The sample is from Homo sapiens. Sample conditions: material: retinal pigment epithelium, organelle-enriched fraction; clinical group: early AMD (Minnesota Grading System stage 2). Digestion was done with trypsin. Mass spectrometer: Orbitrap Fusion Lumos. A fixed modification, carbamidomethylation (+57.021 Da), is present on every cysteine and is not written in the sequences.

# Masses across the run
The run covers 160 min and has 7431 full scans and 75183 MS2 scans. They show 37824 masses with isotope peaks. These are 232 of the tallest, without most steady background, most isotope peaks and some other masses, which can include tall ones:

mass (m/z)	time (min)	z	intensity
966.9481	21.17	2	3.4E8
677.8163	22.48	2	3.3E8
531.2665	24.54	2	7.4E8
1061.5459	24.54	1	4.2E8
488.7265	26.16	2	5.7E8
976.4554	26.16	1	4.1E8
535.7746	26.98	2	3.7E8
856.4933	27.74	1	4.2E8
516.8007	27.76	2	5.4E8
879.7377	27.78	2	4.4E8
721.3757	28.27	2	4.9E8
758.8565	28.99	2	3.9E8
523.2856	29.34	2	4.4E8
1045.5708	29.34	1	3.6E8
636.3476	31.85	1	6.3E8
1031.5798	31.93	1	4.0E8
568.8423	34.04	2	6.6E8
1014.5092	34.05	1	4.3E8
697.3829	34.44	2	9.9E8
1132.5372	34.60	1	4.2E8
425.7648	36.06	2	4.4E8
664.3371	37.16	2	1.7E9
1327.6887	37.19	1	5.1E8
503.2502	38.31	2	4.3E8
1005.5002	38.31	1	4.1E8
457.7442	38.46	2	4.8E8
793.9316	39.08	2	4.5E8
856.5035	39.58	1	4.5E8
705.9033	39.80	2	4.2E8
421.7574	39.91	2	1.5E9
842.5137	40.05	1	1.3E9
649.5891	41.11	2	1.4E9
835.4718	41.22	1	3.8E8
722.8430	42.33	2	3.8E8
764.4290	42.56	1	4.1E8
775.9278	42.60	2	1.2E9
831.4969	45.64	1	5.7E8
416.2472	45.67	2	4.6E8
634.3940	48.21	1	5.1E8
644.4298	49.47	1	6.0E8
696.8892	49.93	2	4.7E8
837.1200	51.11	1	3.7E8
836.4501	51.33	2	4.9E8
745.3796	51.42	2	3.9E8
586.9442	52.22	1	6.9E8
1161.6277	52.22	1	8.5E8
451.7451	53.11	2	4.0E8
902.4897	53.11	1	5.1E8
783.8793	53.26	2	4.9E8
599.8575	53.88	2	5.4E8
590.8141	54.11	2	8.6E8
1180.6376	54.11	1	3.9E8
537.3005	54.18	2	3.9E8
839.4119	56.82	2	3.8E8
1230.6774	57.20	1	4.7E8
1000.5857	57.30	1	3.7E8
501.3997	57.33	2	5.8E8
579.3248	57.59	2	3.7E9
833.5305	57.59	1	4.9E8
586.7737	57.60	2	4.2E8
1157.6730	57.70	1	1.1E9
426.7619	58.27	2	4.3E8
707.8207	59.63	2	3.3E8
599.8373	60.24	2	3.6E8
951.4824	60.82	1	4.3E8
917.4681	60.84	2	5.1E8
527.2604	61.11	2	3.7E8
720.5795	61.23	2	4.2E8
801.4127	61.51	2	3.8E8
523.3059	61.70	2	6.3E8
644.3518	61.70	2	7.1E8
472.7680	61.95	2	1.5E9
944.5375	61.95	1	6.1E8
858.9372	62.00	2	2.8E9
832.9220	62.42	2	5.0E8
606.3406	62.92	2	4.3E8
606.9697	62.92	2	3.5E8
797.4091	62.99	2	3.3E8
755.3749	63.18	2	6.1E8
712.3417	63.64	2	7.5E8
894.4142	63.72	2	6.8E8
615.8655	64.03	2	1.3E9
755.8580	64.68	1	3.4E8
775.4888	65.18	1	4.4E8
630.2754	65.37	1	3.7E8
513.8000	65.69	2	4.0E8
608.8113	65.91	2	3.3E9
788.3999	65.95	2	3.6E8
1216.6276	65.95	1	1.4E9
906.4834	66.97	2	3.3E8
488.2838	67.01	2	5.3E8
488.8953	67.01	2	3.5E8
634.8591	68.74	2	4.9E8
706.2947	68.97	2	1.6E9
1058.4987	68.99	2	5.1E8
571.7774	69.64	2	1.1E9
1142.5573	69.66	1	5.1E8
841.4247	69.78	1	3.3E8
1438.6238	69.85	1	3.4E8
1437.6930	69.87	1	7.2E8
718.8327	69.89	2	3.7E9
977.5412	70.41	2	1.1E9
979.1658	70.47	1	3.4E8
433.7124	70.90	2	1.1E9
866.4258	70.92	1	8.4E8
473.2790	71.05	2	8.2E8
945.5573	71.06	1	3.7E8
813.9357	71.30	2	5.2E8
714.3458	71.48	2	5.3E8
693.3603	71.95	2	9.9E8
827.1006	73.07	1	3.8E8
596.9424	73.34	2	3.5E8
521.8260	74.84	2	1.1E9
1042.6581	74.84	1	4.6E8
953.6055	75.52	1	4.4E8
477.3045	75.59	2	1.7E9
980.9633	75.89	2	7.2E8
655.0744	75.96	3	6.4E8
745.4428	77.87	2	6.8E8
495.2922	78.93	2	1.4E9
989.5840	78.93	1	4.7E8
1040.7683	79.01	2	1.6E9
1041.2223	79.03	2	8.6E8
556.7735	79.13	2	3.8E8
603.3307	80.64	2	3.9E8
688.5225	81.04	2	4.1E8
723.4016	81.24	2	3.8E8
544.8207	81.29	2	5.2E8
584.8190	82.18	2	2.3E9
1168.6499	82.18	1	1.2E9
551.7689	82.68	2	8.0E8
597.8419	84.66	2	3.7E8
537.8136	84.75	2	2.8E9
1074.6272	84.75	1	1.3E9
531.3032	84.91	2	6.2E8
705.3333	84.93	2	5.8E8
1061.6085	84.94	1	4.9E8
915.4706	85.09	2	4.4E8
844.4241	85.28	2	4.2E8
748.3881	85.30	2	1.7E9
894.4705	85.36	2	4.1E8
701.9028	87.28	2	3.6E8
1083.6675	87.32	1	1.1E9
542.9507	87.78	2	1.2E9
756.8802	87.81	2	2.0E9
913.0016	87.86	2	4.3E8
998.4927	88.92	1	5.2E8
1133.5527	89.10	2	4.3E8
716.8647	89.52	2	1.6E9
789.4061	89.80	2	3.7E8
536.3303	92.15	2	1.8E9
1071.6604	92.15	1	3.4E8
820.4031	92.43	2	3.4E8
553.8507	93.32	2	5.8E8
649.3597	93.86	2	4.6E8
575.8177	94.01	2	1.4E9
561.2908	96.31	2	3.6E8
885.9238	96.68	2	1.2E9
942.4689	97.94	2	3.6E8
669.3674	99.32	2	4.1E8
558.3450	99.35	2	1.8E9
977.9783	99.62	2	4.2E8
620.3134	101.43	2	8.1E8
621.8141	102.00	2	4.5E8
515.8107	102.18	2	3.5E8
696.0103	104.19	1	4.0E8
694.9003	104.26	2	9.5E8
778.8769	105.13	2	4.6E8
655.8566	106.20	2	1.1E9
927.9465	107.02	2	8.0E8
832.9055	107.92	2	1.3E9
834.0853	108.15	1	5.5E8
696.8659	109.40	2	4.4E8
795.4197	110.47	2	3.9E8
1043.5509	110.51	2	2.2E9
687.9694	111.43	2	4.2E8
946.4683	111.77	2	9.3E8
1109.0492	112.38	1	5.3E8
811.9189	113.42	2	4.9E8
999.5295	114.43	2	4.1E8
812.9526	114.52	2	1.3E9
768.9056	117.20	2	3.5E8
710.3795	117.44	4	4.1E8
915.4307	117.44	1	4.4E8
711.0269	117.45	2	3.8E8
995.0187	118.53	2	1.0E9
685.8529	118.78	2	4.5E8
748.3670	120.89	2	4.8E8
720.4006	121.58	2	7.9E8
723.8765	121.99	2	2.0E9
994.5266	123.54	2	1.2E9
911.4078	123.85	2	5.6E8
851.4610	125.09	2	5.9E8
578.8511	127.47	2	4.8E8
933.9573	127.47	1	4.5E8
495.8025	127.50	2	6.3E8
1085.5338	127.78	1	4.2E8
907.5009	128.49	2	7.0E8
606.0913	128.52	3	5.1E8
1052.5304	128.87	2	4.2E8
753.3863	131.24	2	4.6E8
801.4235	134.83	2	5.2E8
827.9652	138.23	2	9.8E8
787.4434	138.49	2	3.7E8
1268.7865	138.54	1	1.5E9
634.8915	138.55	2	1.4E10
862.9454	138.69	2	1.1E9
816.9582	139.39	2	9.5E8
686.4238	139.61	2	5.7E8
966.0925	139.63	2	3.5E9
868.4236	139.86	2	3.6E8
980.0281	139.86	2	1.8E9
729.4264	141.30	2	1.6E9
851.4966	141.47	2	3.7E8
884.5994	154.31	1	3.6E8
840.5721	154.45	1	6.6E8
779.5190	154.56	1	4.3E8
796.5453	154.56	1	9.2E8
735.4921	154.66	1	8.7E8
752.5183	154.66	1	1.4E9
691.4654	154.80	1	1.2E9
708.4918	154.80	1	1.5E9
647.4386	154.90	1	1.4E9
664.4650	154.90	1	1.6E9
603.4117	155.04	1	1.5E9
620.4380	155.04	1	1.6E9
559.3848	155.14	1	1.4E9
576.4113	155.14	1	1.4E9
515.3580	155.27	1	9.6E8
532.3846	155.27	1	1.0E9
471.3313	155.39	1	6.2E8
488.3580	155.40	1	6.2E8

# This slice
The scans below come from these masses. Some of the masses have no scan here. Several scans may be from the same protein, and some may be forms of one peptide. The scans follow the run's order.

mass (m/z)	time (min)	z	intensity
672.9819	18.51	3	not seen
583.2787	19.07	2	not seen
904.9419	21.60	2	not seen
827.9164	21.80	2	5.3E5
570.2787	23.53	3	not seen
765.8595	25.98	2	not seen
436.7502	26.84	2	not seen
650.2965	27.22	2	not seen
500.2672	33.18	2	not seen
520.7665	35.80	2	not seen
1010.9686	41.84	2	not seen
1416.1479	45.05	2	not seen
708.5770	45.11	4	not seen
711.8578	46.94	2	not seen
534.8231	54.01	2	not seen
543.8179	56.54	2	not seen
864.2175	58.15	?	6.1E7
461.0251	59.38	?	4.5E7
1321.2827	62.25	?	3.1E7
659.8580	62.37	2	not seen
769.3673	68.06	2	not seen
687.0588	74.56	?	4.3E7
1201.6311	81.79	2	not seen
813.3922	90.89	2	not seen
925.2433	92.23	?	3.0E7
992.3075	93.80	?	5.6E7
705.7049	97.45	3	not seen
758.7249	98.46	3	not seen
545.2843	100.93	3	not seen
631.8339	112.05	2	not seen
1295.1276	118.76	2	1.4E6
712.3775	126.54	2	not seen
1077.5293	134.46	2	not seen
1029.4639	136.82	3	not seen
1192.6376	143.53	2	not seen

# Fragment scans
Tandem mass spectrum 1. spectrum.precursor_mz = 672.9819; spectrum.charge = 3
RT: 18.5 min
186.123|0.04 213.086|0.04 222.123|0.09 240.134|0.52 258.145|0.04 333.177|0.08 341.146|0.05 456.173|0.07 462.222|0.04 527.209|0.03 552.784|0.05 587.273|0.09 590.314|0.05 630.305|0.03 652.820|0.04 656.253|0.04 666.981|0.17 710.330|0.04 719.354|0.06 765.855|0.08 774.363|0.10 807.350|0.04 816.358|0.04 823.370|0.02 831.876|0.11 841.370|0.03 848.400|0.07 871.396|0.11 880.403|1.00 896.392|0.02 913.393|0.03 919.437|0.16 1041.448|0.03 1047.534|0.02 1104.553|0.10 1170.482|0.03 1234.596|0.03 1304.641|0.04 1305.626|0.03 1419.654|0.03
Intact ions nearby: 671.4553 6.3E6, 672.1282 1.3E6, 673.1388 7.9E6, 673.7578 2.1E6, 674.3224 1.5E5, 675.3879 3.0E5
Best hit: EKPDQDAEGKAEEKEGEK - 99%
Ions assigned: int. GK at 186.123; int. PD at 213.086; b2-H2O at 240.134; b2 at 258.145; y3 at 333.177; int. PDQ at 341.146; int. PDQD at 456.173; y4 at 462.222; int. PDQDA at 527.209; y10(2+) at 552.784; y16(3+) at 587.273; y5 at 590.314; y12(2+) at 652.820; int. PDQDAE at 656.253; prec-H2O(3+) at 666.981; y13(2+) at 710.330; y6 at 719.354; y14-NH3(2+) at 765.855; y14(2+) at 774.363; y15-NH3(2+) at 823.370; y15(2+) at 831.876; y7 at 848.400; b16(2+) at 871.396; y16(2+) at 880.403; b8 at 913.393; y8 at 919.437; y9 at 1047.534; y10 at 1104.553; y12 at 1304.641; y13 at 1419.654

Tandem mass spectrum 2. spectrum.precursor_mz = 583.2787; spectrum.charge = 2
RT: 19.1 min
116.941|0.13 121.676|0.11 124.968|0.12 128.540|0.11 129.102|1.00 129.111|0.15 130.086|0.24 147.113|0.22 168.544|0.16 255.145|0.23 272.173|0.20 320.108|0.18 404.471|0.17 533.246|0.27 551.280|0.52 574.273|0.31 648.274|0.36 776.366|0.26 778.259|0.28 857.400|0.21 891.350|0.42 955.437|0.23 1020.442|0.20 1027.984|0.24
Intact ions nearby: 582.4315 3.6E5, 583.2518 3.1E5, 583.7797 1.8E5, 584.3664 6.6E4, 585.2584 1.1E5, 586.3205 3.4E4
Best hit: KEMTAACTPR picked at isotope +1 - 80%
Ions assigned: y2-NH3 at 255.145; y2 at 272.173; y4 at 533.246; prec-NH3(2+) at 574.273; y7 at 776.366

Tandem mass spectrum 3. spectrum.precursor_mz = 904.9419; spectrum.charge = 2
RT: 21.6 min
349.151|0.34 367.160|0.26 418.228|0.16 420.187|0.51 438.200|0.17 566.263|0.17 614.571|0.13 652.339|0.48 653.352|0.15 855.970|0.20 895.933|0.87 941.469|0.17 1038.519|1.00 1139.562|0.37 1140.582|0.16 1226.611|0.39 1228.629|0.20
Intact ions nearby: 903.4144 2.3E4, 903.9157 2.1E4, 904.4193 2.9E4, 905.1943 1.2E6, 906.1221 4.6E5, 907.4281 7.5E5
Best hit: QPASAQSTPSTTPHSSPK - 90%
Ions assigned: b4-NH3 at 367.160; y4 at 418.228; b5-NH3 at 438.200; y6 at 652.339; prec-H2O(2+) at 895.933; y9 at 941.469; y10 at 1038.519; y11 at 1139.562; y12 at 1226.611

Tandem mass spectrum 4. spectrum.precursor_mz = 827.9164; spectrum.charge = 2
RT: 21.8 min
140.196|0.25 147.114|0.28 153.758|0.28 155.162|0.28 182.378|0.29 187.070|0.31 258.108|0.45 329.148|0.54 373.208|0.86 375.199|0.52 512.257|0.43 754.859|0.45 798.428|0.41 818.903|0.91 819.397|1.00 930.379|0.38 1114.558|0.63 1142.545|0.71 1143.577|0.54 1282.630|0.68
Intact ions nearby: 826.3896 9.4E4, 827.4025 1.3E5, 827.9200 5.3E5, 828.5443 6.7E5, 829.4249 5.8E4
Best hit: DAAAAKEEAPKAEPEK - 90%
Ions assigned: y1 at 147.114; b2 at 187.070; b3 at 258.108; b4 at 329.148; y3 at 373.208; b15(2+) at 754.859; y7 at 798.428; prec-H2O(2+) at 818.903; prec-NH3(2+) at 819.397; b13 at 1282.630

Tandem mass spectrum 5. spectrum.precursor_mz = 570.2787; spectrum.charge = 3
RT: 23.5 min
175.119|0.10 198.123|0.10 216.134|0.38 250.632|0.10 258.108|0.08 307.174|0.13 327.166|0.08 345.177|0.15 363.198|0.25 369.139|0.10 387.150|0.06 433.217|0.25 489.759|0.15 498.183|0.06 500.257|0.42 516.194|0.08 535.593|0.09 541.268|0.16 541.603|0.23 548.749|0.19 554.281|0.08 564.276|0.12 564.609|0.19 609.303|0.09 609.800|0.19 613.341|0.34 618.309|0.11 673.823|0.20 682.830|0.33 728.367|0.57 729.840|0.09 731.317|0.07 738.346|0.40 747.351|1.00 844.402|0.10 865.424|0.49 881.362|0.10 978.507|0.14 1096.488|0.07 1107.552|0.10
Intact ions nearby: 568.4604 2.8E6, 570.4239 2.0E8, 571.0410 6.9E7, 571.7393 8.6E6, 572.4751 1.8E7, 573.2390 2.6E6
Best hit: SKEEQELHDIHSTR - 99%
Ions assigned: y1 at 175.119; b2-H2O at 198.123; b2 at 216.134; y4(2+) at 250.632; int. EQ at 258.108; y5(2+) at 307.174; b3-H2O at 327.166; b3 at 345.177; y3 at 363.198; int. EEQ-H2O at 369.139; int. EEQ at 387.150; y7(2+) at 433.217; y8(2+) at 489.759; y4 at 500.257; int. EEQE at 516.194; y13(3+) at 541.268; y13(3+) iso1 at 541.603; b9(2+) at 548.749; y9(2+) at 554.281; prec-H2O(3+) at 564.276; prec-NH3(3+) at 564.609; y10-H2O(2+) at 609.303; y10-NH3(2+) at 609.800; y5 at 613.341; y10(2+) at 618.309; b11(2+) at 673.823; y11(2+) at 682.830; y6 at 728.367; b6 at 731.317; y12-H2O(2+) at 738.346; y12(2+) at 747.351; b7 at 844.402; y7 at 865.424; y8 at 978.507; b9 at 1096.488; y9 at 1107.552

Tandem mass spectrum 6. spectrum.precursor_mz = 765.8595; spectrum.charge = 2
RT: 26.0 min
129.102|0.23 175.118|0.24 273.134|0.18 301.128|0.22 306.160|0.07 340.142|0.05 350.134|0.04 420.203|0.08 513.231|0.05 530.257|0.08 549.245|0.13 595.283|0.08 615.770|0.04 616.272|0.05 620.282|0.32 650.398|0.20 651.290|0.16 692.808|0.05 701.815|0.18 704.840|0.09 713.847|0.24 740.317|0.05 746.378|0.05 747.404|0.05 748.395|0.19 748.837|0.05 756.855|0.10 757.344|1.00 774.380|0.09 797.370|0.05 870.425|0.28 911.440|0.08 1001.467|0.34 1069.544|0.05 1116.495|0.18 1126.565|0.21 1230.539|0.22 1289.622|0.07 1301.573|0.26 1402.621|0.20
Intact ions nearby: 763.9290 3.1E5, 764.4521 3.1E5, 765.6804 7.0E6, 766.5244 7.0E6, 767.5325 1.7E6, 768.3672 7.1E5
Best hit: KTANDMIHAENMR - 99%
Ions assigned: y1 at 175.118; y2 at 306.160; y3 at 420.203; b5-NH3 at 513.231; b5 at 530.257; y4 at 549.245; y10(2+) at 615.770; y10(2+) iso1 at 616.272; y5 at 620.282; y11(2+) at 651.290; y12-H2O(2+) at 692.808; y12(2+) at 701.815; y6-NH3 at 740.317; prec-H2O(2+) at 756.855; y6 at 757.344; b7 at 774.380; y7 at 870.425; b8 at 911.440; y8 at 1001.467; y9 at 1116.495; y10 at 1230.539; y11 at 1301.573; y12 at 1402.621

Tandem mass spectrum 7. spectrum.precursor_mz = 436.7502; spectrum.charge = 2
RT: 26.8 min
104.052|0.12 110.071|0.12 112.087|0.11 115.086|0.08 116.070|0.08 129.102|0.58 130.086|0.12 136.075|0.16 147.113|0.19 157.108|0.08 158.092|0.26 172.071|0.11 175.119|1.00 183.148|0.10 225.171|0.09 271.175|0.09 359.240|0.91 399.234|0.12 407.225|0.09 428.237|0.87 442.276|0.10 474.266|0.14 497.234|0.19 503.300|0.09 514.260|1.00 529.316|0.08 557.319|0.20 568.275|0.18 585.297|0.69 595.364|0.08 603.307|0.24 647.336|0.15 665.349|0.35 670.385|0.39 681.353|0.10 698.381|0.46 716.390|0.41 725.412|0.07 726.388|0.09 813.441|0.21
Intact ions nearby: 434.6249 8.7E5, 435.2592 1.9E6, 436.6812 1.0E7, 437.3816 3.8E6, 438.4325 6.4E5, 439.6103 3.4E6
Best hit: RLEDALR - 85%; or RLEDAIR - 15%
Ions assigned, taking the likeliest candidate: imm R-NH3 at 112.087; y1-H2O at 157.108; y1-NH3 at 158.092; y1 at 175.119; y2-NH3 at 271.175; y3 at 359.240; b3 at 399.234; prec-NH3(2+) at 428.237; y4 at 474.266; b4-NH3 at 497.234; b4 at 514.260; b5-NH3 at 568.275; b5 at 585.297; y5 at 603.307; a6 at 670.385; b6-NH3 at 681.353; b6 at 698.381; y6 at 716.390

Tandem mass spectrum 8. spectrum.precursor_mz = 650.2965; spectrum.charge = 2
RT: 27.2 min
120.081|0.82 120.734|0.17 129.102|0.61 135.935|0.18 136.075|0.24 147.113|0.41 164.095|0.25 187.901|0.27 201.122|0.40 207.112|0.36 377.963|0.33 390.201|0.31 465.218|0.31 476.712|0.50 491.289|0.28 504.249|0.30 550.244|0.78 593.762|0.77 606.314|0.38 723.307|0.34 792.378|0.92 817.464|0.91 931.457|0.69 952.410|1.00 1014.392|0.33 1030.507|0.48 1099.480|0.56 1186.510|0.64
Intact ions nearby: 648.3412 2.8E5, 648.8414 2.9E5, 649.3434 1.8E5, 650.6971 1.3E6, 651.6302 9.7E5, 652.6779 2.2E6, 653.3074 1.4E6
Best hit: ISFCADDKTDK - 99%
Ions assigned: imm F at 120.081; y1-H2O at 129.102; y1 at 147.113; b2 at 201.122; y8(2+) at 476.712; y4 at 491.289; y9(2+) at 550.244; y10(2+) at 593.762; y5 at 606.314; y7 at 792.378; y8 at 952.410; y9 at 1099.480; y10 at 1186.510

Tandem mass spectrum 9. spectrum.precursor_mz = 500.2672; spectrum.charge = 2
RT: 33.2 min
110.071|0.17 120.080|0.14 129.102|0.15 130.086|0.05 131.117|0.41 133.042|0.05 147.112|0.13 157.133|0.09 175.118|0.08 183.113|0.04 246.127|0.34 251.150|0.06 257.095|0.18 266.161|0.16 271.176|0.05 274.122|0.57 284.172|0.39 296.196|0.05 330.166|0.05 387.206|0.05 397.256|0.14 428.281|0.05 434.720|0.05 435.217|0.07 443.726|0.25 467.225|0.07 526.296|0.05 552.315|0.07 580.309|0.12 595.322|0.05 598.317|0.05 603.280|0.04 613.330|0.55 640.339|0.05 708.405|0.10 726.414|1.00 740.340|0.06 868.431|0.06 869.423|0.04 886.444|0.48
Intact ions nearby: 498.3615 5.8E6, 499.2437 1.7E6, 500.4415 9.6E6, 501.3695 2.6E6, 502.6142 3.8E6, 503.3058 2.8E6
Best hit: LCLSEIHK - 99%
Ions assigned: imm H at 110.071; y1-H2O at 129.102; y1-NH3 at 130.086; imm C(cam) at 133.042; y1 at 147.112; a2 at 246.127; int. IH at 251.150; y2-H2O at 266.161; b2 at 274.122; y2 at 284.172; int. LSE at 330.166; b3 at 387.206; y3 at 397.256; y7-H2O(2+) at 434.720; y7-NH3(2+) at 435.217; y7(2+) at 443.726; int. SEIH at 467.225; y4 at 526.296; y5-H2O at 595.322; b5 at 603.280; y5 at 613.330; y6-H2O at 708.405; y6 at 726.414; y7-H2O at 868.431; y7-NH3 at 869.423; y7 at 886.444

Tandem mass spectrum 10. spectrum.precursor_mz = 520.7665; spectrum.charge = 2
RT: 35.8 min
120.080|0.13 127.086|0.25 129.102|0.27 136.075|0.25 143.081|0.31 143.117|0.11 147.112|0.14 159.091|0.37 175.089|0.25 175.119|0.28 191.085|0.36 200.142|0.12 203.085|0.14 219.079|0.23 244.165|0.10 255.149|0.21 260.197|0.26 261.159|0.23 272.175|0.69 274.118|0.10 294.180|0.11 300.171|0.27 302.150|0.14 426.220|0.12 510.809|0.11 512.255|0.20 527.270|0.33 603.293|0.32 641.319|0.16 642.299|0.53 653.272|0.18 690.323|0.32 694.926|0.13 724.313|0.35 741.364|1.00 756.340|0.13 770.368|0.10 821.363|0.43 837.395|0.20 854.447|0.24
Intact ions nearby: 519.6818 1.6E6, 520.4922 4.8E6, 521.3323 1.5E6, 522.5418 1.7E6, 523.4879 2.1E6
Best hit: WLVDTGGHR - 99%
Ions assigned: imm W at 159.091; y1 at 175.119; a2 at 272.175; b2 at 300.171; y4 at 426.220; prec-NH3(2+) at 512.255; y5 at 527.270; y6 at 642.299; y7 at 741.364; y8 at 854.447

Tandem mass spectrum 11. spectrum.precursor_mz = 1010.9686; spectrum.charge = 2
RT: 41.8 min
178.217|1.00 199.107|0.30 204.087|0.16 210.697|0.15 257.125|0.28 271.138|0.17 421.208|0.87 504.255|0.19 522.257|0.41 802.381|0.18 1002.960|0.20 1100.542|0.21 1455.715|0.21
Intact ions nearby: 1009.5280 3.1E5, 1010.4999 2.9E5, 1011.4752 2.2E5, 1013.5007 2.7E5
Best hit: AAQQAASSSGQGQQAQTPTGF - 60%
Ions assigned: int. TP at 199.107; int. QQ at 257.125; b3 at 271.138; y4 at 421.208; y5-H2O at 504.255; y5 at 522.257; b9 at 802.381

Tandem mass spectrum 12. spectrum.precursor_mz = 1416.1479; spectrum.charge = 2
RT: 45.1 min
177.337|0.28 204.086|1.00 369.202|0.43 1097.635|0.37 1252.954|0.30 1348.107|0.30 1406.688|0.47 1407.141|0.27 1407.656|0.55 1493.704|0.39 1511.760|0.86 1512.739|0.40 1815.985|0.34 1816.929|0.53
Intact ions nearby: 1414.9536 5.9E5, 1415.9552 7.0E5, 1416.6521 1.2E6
Best hit: HCAYEHDIQALSPQVQQVQDDGHR - 60%
Ions assigned: y3 at 369.202; y12 at 1406.688; prec-H2O(2+) at 1407.141; prec-NH3(2+) at 1407.656; y13 at 1493.704

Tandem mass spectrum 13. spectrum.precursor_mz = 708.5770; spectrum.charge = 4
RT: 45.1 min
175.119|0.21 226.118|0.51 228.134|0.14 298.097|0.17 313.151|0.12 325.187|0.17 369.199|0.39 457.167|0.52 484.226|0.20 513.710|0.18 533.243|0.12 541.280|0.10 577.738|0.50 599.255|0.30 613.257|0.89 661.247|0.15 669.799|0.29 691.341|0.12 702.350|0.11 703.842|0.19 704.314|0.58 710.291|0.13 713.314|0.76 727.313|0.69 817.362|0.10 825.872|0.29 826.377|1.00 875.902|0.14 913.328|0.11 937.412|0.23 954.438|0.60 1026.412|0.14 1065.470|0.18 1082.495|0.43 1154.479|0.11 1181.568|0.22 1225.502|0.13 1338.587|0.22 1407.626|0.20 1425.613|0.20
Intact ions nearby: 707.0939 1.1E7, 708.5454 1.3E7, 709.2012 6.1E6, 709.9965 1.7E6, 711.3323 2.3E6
Best hit: HCAYEHDIQALSPQVQQVQDDGHR - 99%
Ions assigned: y1 at 175.119; int. PQ at 226.118; int. QV at 228.134; b2 at 298.097; int. SPQ at 313.151; int. PQV at 325.187; y3 at 369.199; b7(2+) at 457.167; y4 at 484.226; b8(2+) at 513.710; y9-NH3(2+) at 533.243; b9(2+) at 577.738; y5 at 599.255; b10(2+) at 613.257; b11(2+) at 669.799; y12(2+) at 703.842; y6-NH3 at 710.291; b12(2+) at 713.314; y6 at 727.313; b14-NH3(2+) at 817.362; b14(2+) at 825.872; y7 at 826.377; b7 at 913.328; y8-NH3 at 937.412; y8 at 954.438; b8 at 1026.412; y9-NH3 at 1065.470; y9 at 1082.495; b9 at 1154.479; y10 at 1181.568; b10 at 1225.502; b11 at 1338.587; b12 at 1425.613

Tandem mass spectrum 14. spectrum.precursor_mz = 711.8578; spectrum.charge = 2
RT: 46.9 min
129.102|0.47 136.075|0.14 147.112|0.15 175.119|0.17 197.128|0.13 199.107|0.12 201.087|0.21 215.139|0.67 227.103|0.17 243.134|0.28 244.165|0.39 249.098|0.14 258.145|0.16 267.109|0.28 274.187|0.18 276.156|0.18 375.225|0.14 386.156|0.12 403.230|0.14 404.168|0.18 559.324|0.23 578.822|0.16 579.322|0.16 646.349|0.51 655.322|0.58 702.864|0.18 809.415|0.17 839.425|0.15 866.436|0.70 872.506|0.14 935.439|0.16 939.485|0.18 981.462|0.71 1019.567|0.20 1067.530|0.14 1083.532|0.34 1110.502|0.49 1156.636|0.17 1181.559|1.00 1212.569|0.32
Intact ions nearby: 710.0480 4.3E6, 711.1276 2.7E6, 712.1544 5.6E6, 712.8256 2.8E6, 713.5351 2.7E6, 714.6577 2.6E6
Best hit: LPEGSSGLSSYTPK - 90%
Ions assigned: y1-H2O at 129.102; imm Y at 136.075; y1 at 147.112; y2 at 244.165; int. SGL at 258.145; y13(2+) at 655.322; prec-H2O(2+) at 702.864; y9 at 939.485; y11 at 1083.532; y12 at 1212.569
Likely also present: ELAEDGYSGVEVR, 2+, precursor 712.34. Ions: y1 at 175.119; b2 at 243.134; y2 at 274.187; y3 at 403.230; y5 at 559.324; y6 at 646.349; y7 at 809.415; y8 at 866.436; y9 at 981.462; y10 at 1110.502

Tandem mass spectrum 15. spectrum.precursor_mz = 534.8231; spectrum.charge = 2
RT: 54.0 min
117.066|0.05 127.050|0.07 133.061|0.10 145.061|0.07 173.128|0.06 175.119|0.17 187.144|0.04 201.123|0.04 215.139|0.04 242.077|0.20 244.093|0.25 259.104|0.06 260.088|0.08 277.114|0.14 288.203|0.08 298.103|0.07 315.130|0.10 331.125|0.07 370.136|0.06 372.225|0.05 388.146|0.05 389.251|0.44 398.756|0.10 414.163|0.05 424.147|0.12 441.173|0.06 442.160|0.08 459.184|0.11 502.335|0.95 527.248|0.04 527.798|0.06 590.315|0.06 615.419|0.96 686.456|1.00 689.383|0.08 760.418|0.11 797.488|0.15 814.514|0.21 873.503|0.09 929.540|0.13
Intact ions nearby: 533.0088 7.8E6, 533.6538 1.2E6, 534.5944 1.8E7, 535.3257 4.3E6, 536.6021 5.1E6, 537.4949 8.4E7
Best hit: QPVGGLGLSIK - 60%
Ions assigned: nothing assigned

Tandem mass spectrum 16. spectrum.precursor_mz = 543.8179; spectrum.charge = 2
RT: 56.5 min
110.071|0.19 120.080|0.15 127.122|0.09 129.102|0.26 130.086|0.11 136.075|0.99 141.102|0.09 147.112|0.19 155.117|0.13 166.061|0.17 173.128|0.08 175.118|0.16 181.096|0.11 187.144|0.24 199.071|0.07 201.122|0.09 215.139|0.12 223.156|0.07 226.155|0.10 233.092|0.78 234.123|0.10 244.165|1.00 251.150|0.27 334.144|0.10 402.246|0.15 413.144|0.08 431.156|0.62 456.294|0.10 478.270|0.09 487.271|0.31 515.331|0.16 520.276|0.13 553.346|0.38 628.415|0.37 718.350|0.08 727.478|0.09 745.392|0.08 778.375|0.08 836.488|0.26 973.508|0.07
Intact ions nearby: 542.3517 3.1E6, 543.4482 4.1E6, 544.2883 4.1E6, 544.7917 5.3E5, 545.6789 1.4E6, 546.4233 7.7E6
Best hit: IHSAALSFLK - 90%
Ions assigned: imm H at 110.071; imm F at 120.080; y1-H2O at 129.102; y1-NH3 at 130.086; y1 at 147.112; a2 at 223.156; b2 at 251.150; y9-H2O(2+) at 478.270; y9(2+) at 487.271; y8 at 836.488

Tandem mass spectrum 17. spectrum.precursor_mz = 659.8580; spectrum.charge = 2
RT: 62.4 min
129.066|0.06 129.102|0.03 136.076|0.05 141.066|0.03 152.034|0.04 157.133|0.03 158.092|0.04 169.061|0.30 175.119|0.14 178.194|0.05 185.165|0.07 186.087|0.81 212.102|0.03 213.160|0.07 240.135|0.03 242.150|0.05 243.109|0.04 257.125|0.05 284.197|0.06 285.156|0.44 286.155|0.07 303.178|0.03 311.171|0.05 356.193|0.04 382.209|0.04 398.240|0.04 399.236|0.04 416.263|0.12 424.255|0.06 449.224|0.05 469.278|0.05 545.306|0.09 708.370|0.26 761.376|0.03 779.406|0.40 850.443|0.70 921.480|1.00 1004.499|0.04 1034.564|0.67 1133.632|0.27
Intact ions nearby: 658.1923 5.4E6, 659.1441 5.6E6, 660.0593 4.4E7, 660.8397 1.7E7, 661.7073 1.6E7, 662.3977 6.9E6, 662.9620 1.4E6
Best hit: GQVLAAAYELQR - 99%
Ions assigned: imm Y at 136.076; a2 at 158.092; b2-NH3 at 169.061; y1 at 175.119; int. VL-CO at 185.165; b2 at 186.087; int. VL at 213.160; int. LQ at 242.150; int. VLA at 284.197; b3 at 285.156; y2-NH3 at 286.155; y2 at 303.178; b4 at 398.240; y3-NH3 at 399.236; y3 at 416.263; b5 at 469.278; y4 at 545.306; y5 at 708.370; y6 at 779.406; y7 at 850.443; y8 at 921.480; y9 at 1034.564; y10 at 1133.632

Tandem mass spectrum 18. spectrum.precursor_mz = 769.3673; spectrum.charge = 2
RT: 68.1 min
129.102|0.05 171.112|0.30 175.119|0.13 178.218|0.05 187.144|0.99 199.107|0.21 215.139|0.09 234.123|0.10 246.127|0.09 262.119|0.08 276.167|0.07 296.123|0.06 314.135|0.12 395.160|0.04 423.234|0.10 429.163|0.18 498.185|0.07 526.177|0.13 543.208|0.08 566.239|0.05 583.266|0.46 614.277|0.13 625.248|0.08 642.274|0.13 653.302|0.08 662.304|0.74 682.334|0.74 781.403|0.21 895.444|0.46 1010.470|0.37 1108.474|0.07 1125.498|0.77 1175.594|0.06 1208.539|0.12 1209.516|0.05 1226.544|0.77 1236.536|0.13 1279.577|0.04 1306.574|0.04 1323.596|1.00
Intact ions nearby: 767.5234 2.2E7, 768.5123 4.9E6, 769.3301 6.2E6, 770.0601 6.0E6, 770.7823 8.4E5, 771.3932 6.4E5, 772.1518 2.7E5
Best hit: TIPTDDNVVCFTR - 99%
Ions assigned: int. PT-CO at 171.112; y1 at 175.119; a2 at 187.144; int. PT at 199.107; b2 at 215.139; y2 at 276.167; int. PTD-H2O at 296.123; int. PTD at 314.135; y3 at 423.234; int. PTDD at 429.163; int. PTDDN at 543.208; y4-NH3 at 566.239; y4 at 583.266; int. PTDDNV at 642.274; y11-H2O(2+) at 653.302; y11(2+) at 662.304; y5 at 682.334; y6 at 781.403; y7 at 895.444; y8 at 1010.470; y9-NH3 at 1108.474; y9 at 1125.498; y10-H2O at 1208.539; y10-NH3 at 1209.516; y10 at 1226.544; y11-NH3 at 1306.574; y11 at 1323.596

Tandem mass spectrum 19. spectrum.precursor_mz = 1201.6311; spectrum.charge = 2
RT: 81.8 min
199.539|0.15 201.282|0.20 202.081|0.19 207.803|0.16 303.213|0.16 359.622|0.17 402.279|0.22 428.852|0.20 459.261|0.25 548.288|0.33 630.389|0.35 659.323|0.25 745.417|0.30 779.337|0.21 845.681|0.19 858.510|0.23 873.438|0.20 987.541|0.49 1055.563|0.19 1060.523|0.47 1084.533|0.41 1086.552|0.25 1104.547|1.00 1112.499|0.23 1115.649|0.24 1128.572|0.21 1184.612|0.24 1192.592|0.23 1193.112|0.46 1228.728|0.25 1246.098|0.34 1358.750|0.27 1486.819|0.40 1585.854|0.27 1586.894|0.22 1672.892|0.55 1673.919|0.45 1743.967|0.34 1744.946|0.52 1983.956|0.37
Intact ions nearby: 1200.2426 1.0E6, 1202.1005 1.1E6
Best hit: MVNSNLASVEELKEIDVEVRK - 99%
Ions assigned: int. NS at 202.081; y2 at 303.213; y3 at 402.279; y5 at 630.389; b6 at 659.323; y6 at 745.417; y7 at 858.510; y8 at 987.541; y9 at 1115.649; b20(2+) at 1128.572; prec-NH3(2+) at 1193.112; y10 at 1228.728; y12 at 1486.819; y13 at 1585.854; y14 at 1672.892; y15 at 1743.967; b18-NH3 at 1983.956

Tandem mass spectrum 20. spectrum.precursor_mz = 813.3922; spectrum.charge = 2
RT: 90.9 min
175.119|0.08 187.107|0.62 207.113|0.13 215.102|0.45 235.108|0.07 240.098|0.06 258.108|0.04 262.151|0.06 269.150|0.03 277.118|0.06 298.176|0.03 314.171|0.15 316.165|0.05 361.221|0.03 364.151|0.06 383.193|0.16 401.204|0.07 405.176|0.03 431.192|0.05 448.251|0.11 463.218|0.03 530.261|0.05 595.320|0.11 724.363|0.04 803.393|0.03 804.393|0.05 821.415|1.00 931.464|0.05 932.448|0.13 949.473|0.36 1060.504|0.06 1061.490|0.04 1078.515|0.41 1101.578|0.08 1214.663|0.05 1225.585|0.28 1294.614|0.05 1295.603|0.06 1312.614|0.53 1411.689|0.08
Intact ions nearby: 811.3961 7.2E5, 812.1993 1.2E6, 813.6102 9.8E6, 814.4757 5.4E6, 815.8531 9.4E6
Best hit: DVVSFEQPEFSVSR - 99%
Ions assigned: y1 at 175.119; a2 at 187.107; int. SF-CO at 207.113; b2 at 215.102; int. SF at 235.108; int. EQ-H2O at 240.098; int. EQ at 258.108; y2 at 262.151; int. FE at 277.118; b3 at 314.171; y3 at 361.221; int. SFE at 364.151; b4-H2O at 383.193; b4 at 401.204; int. FEQ at 405.176; y4 at 448.251; int. VSFE at 463.218; b5-H2O at 530.261; y5 at 595.320; y6 at 724.363; prec-H2O(2+) at 804.393; y7 at 821.415; y8-H2O at 931.464; y8-NH3 at 932.448; y8 at 949.473; y9-H2O at 1060.504; y9-NH3 at 1061.490; y9 at 1078.515; y10 at 1225.585; y11-H2O at 1294.614; y11 at 1312.614; y12 at 1411.689

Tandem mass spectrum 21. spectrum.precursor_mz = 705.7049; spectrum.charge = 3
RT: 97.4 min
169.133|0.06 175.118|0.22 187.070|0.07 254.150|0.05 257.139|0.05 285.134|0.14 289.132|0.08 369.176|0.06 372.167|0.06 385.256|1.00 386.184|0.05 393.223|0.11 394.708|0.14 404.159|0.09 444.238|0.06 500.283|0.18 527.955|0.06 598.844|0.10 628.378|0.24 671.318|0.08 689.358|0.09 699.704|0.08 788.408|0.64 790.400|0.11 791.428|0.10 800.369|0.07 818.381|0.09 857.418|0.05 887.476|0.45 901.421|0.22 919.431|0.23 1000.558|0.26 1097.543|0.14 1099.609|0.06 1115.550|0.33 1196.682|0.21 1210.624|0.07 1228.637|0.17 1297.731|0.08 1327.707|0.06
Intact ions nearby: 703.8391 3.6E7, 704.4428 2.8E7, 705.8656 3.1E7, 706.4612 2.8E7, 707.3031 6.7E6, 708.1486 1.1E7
Best hit: EGISFHFTPVLVCKDPIR - 99%
Ions assigned: y1 at 175.118; b2 at 187.070; int. FH-CO at 257.139; int. FH at 285.134; int. CK at 289.132; b4-H2O at 369.176; int. SFH at 372.167; y3 at 385.256; int. HFT at 386.184; y6(2+) at 394.708; int. CKD at 404.159; y7(2+) at 444.238; y4 at 500.283; y10(2+) at 598.844; y5 at 628.378; b6 at 671.318; prec-H2O(3+) at 699.704; y6 at 788.408; y13(2+) at 791.428; b7-H2O at 800.369; b7 at 818.381; b15-NH3(2+) at 857.418; y7 at 887.476; b8-H2O at 901.421; b8 at 919.431; y8 at 1000.558; b10-H2O at 1097.543; b10 at 1115.550; y10 at 1196.682; b11-H2O at 1210.624; b11 at 1228.637; y11 at 1297.731; b12 at 1327.707

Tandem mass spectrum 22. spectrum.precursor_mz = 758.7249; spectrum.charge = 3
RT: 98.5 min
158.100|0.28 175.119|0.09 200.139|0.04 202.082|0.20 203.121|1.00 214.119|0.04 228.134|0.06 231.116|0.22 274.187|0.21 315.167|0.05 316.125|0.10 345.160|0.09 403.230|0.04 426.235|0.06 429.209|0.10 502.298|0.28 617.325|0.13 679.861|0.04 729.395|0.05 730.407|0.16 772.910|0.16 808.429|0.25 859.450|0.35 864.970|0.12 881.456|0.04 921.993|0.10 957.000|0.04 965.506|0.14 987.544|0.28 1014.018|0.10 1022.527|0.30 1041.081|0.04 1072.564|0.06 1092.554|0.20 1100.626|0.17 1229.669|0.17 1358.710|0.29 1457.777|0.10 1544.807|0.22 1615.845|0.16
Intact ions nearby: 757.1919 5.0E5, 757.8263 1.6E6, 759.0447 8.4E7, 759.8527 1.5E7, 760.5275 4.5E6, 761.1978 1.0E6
Against scan 19, the neutral mass is about 128.09 Da lighter. Moved by the same mass: scan 19's y2 to 175.119 (y1 here), y3 to 274.187 (y2 here), y5 to 502.298 (y4 here), y6 to 617.325 (y5 here), y7 to 730.407 (y6 here).
Best hit: MVNSNLASVEELKEIDVEVR - 99%
Ions assigned: y1 at 175.119; int. NL-CO at 200.139; int. NS at 202.082; a2 at 203.121; int. VN at 214.119; int. NL at 228.134; b2 at 231.116; y2 at 274.187; int. SNL at 315.167; int. NSN at 316.125; b3 at 345.160; y3 at 403.230; int. NSNL at 429.209; y4 at 502.298; y5 at 617.325; y11(2+) at 679.861; y12(2+) at 729.395; y6 at 730.407; y13(2+) at 772.910; y14(2+) at 808.429; y7 at 859.450; y15(2+) at 864.970; y16(2+) at 921.993; y17-NH3(2+) at 957.000; y17(2+) at 965.506; y8 at 987.544; y18-NH3(2+) at 1014.018; y18(2+) at 1022.527; y9 at 1100.626; y10 at 1229.669; y11 at 1358.710; y12 at 1457.777; y13 at 1544.807; y14 at 1615.845

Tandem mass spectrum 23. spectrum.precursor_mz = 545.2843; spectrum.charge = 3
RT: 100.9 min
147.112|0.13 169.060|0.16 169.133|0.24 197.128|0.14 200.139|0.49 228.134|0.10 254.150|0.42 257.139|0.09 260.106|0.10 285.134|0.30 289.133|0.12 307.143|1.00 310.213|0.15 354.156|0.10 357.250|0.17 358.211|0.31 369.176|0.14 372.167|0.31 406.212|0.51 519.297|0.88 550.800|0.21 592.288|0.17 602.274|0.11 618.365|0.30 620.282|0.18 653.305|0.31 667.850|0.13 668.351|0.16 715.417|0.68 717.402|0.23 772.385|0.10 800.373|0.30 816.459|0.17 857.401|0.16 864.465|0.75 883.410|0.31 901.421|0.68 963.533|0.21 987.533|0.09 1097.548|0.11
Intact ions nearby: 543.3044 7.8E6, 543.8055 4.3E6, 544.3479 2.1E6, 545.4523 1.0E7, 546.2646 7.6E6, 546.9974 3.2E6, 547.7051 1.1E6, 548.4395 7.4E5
Against scan 21, the neutral mass is about 481.26 Da lighter. Moved by the same mass: scan 21's y5 to 147.112 (y1 here), y6 to 307.143 (y2 here), y7 to 406.212 (y3 here), y8 to 519.297 (y4 here), y10 to 715.417 (y6 here).
Best hit: EGISFHFTPVLVCK - 99%
Ions assigned: y1 at 147.112; b2-H2O at 169.060; int. PV-CO at 169.133; int. PV at 197.128; int. FH-CO at 257.139; int. VC at 260.106; int. FH at 285.134; y2-H2O at 289.133; y2 at 307.143; int. PVL at 310.213; int. SFH-H2O at 354.156; y6(2+) at 358.211; b4-H2O at 369.176; int. SFH at 372.167; y3 at 406.212; y4 at 519.297; y9(2+) at 550.800; y5 at 618.365; b6-H2O at 653.305; y11(2+) at 667.850; y11(2+) iso1 at 668.351; y6 at 715.417; b7-H2O at 800.373; y7 at 816.459; b8-H2O at 901.421; y8 at 963.533; b10-H2O at 1097.548

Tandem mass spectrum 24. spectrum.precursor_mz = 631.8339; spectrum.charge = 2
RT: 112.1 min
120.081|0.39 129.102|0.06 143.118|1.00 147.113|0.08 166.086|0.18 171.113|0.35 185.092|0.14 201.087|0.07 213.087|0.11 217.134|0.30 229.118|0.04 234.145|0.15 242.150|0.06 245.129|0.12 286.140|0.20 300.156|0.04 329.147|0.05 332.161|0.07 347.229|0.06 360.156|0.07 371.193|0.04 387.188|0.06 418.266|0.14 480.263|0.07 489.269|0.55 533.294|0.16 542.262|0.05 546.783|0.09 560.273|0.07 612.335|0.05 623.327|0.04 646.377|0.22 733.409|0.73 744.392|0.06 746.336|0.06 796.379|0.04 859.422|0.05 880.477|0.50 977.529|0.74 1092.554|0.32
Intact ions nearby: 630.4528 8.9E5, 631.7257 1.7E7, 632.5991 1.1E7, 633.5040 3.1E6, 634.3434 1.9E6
Best hit: GIDPFSLDALSK - 99%
Ions assigned: imm F at 120.081; y1-H2O at 129.102; a2 at 143.118; y1 at 147.113; b2 at 171.113; int. DP-CO at 185.092; int. DP at 213.087; int. PF-CO at 217.134; int. ID at 229.118; y2 at 234.145; int. PF at 245.129; b3 at 286.140; int. LDA at 300.156; int. PFS at 332.161; y3 at 347.229; int. DPF at 360.156; int. SLDA at 387.188; y4 at 418.266; y9-H2O(2+) at 480.263; y9(2+) at 489.269; y5 at 533.294; y10(2+) at 546.783; int. PFSLD at 560.273; prec-NH3(2+) at 623.327; y6 at 646.377; y7 at 733.409; y8 at 880.477; y9 at 977.529; y10 at 1092.554

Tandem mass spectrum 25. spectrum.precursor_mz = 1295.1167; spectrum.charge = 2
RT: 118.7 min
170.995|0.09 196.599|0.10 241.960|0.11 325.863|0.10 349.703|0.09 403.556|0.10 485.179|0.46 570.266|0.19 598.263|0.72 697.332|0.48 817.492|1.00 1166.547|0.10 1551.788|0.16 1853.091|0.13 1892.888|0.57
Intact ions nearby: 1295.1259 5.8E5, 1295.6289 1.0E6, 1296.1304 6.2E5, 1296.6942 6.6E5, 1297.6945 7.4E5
Best hit: YN[Ammonia-loss]SHLVPEDGTLTCSDPGIYVLR - 35%
Ions assigned: b4 at 485.179; a5 at 570.266; b5 at 598.263; b6 at 697.332; y7 at 817.492; y14 at 1551.788

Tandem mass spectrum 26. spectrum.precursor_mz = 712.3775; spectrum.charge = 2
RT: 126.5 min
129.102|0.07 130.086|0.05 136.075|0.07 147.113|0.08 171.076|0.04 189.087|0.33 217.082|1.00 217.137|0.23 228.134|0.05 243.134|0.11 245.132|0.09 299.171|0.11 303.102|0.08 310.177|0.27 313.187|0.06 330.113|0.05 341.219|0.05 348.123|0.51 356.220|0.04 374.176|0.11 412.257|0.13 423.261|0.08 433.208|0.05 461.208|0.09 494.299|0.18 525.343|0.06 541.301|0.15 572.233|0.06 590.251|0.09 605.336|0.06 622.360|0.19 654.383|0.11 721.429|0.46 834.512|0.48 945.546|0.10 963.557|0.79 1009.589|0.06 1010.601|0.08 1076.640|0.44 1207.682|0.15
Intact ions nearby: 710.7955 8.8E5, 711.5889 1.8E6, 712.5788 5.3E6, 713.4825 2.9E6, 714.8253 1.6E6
Best hit: SEMLEIVQAIYK - 99%
Ions assigned: y1-H2O at 129.102; y1-NH3 at 130.086; imm Y at 136.075; y1 at 147.113; a2 at 189.087; b2 at 217.082; int. ML-CO at 217.137; int. VQ at 228.134; int. LE at 243.134; int. ML at 245.132; int. VQA at 299.171; y2 at 310.177; int. QAI at 313.187; b3-H2O at 330.113; int. IVQ at 341.219; b3 at 348.123; int. LEI at 356.220; int. EML at 374.176; int. IVQA at 412.257; y3 at 423.261; b4 at 461.208; y4 at 494.299; b5-H2O at 572.233; b5 at 590.251; y5-NH3 at 605.336; y5 at 622.360; y6 at 721.429; y7 at 834.512; y8-H2O at 945.546; y8 at 963.557; y9 at 1076.640; y10 at 1207.682

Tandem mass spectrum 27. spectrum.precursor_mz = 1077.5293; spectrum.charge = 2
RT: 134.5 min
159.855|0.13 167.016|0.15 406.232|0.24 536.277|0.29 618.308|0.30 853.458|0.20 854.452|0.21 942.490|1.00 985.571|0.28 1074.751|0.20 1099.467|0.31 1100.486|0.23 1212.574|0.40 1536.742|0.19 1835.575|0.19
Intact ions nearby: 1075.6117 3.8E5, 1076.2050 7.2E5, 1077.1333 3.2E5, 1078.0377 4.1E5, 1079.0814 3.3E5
Best hit: [Gln->pyro-Glu]-QLLTDFCTHLPNLPDSTAK - 60%
Ions assigned: y4 at 406.232; b5-H2O at 536.277; y6 at 618.308; y9 at 942.490; b9 at 1099.467; b10 at 1212.574; b13 at 1536.742

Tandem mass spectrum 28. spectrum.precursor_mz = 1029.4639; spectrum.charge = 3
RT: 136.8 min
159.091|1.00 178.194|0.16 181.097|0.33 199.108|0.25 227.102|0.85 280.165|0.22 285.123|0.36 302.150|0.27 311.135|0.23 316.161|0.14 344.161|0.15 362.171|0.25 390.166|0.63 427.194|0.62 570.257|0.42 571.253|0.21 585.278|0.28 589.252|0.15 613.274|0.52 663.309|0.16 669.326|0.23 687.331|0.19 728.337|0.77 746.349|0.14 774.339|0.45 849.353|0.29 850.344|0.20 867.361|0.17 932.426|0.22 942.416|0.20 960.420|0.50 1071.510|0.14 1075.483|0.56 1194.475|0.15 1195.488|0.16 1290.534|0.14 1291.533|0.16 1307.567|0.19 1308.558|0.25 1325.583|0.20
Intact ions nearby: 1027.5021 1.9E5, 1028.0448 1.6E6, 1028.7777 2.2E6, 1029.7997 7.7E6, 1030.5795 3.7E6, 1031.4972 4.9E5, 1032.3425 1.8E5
Best hit: EAQYNNFSGNSLPEYPTVPSYPGSGQWP - 60%
Ions assigned: imm W at 159.091; int. PT-H2O at 181.097; int. PT at 199.108; int. PE at 227.102; y2 at 302.150; b3-H2O at 311.135; int. YPT-H2O at 344.161; int. YPT at 362.171; int. PEY at 390.166; int. PGSGQ at 427.194; y6-H2O at 613.274; int. PEYPTV at 687.331; y7 at 728.337; b7-H2O at 849.353; b7-NH3 at 850.344; b7 at 867.361; y9-H2O at 960.420; y10 at 1075.483; b11-H2O at 1194.475; b11-H2O iso1 at 1195.488; b12-H2O at 1307.567; b12-NH3 at 1308.558; b12 at 1325.583

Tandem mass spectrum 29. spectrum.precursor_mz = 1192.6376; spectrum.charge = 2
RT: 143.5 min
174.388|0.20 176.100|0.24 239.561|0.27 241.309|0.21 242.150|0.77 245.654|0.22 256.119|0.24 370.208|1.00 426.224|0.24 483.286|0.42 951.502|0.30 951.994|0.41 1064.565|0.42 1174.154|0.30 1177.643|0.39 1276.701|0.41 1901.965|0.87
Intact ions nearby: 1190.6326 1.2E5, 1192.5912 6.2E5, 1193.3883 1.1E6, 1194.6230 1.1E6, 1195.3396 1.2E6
Best hit: LQQLPQGDLDVLFSNIDDIIK - 90%
Ions assigned: b2 at 242.150; b3 at 370.208; b4 at 483.286; y17(2+) at 951.502; y9 at 1064.565; y10 at 1177.643; y11 at 1276.701; y17 at 1901.965

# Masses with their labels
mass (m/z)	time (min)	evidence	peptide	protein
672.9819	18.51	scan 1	EKPDQDAEGKAEEKEGEK	BASP1
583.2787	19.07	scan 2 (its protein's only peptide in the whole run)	KEMTAACTPR picked at isotope +1 (uncertain)	MLH1, if the peptide is right (rests on one peptide)
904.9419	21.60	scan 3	QPASAQSTPSTTPHSSPK	KIAA1191
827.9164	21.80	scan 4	DAAAAKEEAPKAEPEK	BASP1
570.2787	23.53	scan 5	SKEEQELHDIHSTR	GPM6A
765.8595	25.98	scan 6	KTANDMIHAENMR	MSN
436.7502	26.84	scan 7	RLEDALR	SPTBN2 (or a close relative)
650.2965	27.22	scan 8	ISFCADDKTDK	GULP1
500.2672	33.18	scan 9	LCLSEIHK	INSR
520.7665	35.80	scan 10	WLVDTGGHR	ARHGEF37
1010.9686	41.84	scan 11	AAQQAASSSGQGQQAQTPTGF (uncertain)	a variant or close relative of CSNK1A1, if the peptide is right
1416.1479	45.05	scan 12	HCAYEHDIQALSPQVQQVQDDGHR (uncertain)	SPTBN2, if the peptide is right
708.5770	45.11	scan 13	HCAYEHDIQALSPQVQQVQDDGHR	SPTBN2
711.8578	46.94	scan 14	LPEGSSGLSSYTPK	TPRN
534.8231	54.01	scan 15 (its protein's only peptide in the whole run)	QPVGGLGLSIK (uncertain)	SNTG2, if the peptide is right (rests on one peptide)
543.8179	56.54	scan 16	IHSAALSFLK	LRRC8C
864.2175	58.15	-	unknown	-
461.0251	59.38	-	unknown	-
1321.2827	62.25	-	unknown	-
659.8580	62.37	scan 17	GQVLAAAYELQR	SPTBN2
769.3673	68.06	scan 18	TIPTDDNVVCFTR	ALDH1A3
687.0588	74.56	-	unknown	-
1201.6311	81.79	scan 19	MVNSNLASVEELKEIDVEVRK	PDHA1
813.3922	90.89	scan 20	DVVSFEQPEFSVSR	ITGB4
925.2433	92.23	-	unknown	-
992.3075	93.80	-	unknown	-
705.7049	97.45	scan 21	EGISFHFTPVLVCKDPIR	ADPGK
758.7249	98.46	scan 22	MVNSNLASVEELKEIDVEVR	PDHA1
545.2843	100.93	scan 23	EGISFHFTPVLVCK	ADPGK
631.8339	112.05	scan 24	GIDPFSLDALSK	CCT6A
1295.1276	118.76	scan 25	YN[Ammonia-loss]SHLVPEDGTLTCSDPGIYVLR (only a guess)	SEC14L2, if the peptide is right
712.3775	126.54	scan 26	SEMLEIVQAIYK	HPCAL1
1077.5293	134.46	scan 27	[Gln->pyro-Glu]-QLLTDFCTHLPNLPDSTAK (uncertain)	COPS4, if the peptide is right
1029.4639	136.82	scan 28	EAQYNNFSGNSLPEYPTVPSYPGSGQWP (uncertain)	SCAMP4, if the peptide is right
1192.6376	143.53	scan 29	LQQLPQGDLDVLFSNIDDIIK	ARHGEF37

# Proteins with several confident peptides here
- Scans 1 and 4: 2 peptides of Brain acid soluble protein 1 (BASP1, P80723). These scans cover residues 56-89 of its 227 residues.
- Scans 7, 13 and 17: 3 peptides of Spectrin beta chain, non-erythrocytic 2 (SPTBN2, O15020). These scans cover residues 1583-1589, 1794-1805 and 1842-1865 of its 2390 residues. 1 of the peptides could also come from a close relative. Scan 12 may belong here too.
- Scans 10 and 29: 2 peptides of Rho guanine nucleotide exchange factor 37 (ARHGEF37, A1IGU5). These scans cover residues 60-80 and 548-556 of its 675 residues.
- Scans 19 and 22: 2 peptides of Pyruvate dehydrogenase E1 component subunit alpha, somatic form, mitochondrial (PDHA1, P08559). These scans cover residues 324-344 of its 390 residues.
- Scans 21 and 23: 2 peptides of ADP-dependent glucokinase (ADPGK, Q9BRR6). These scans cover residues 458-475 of its 497 residues.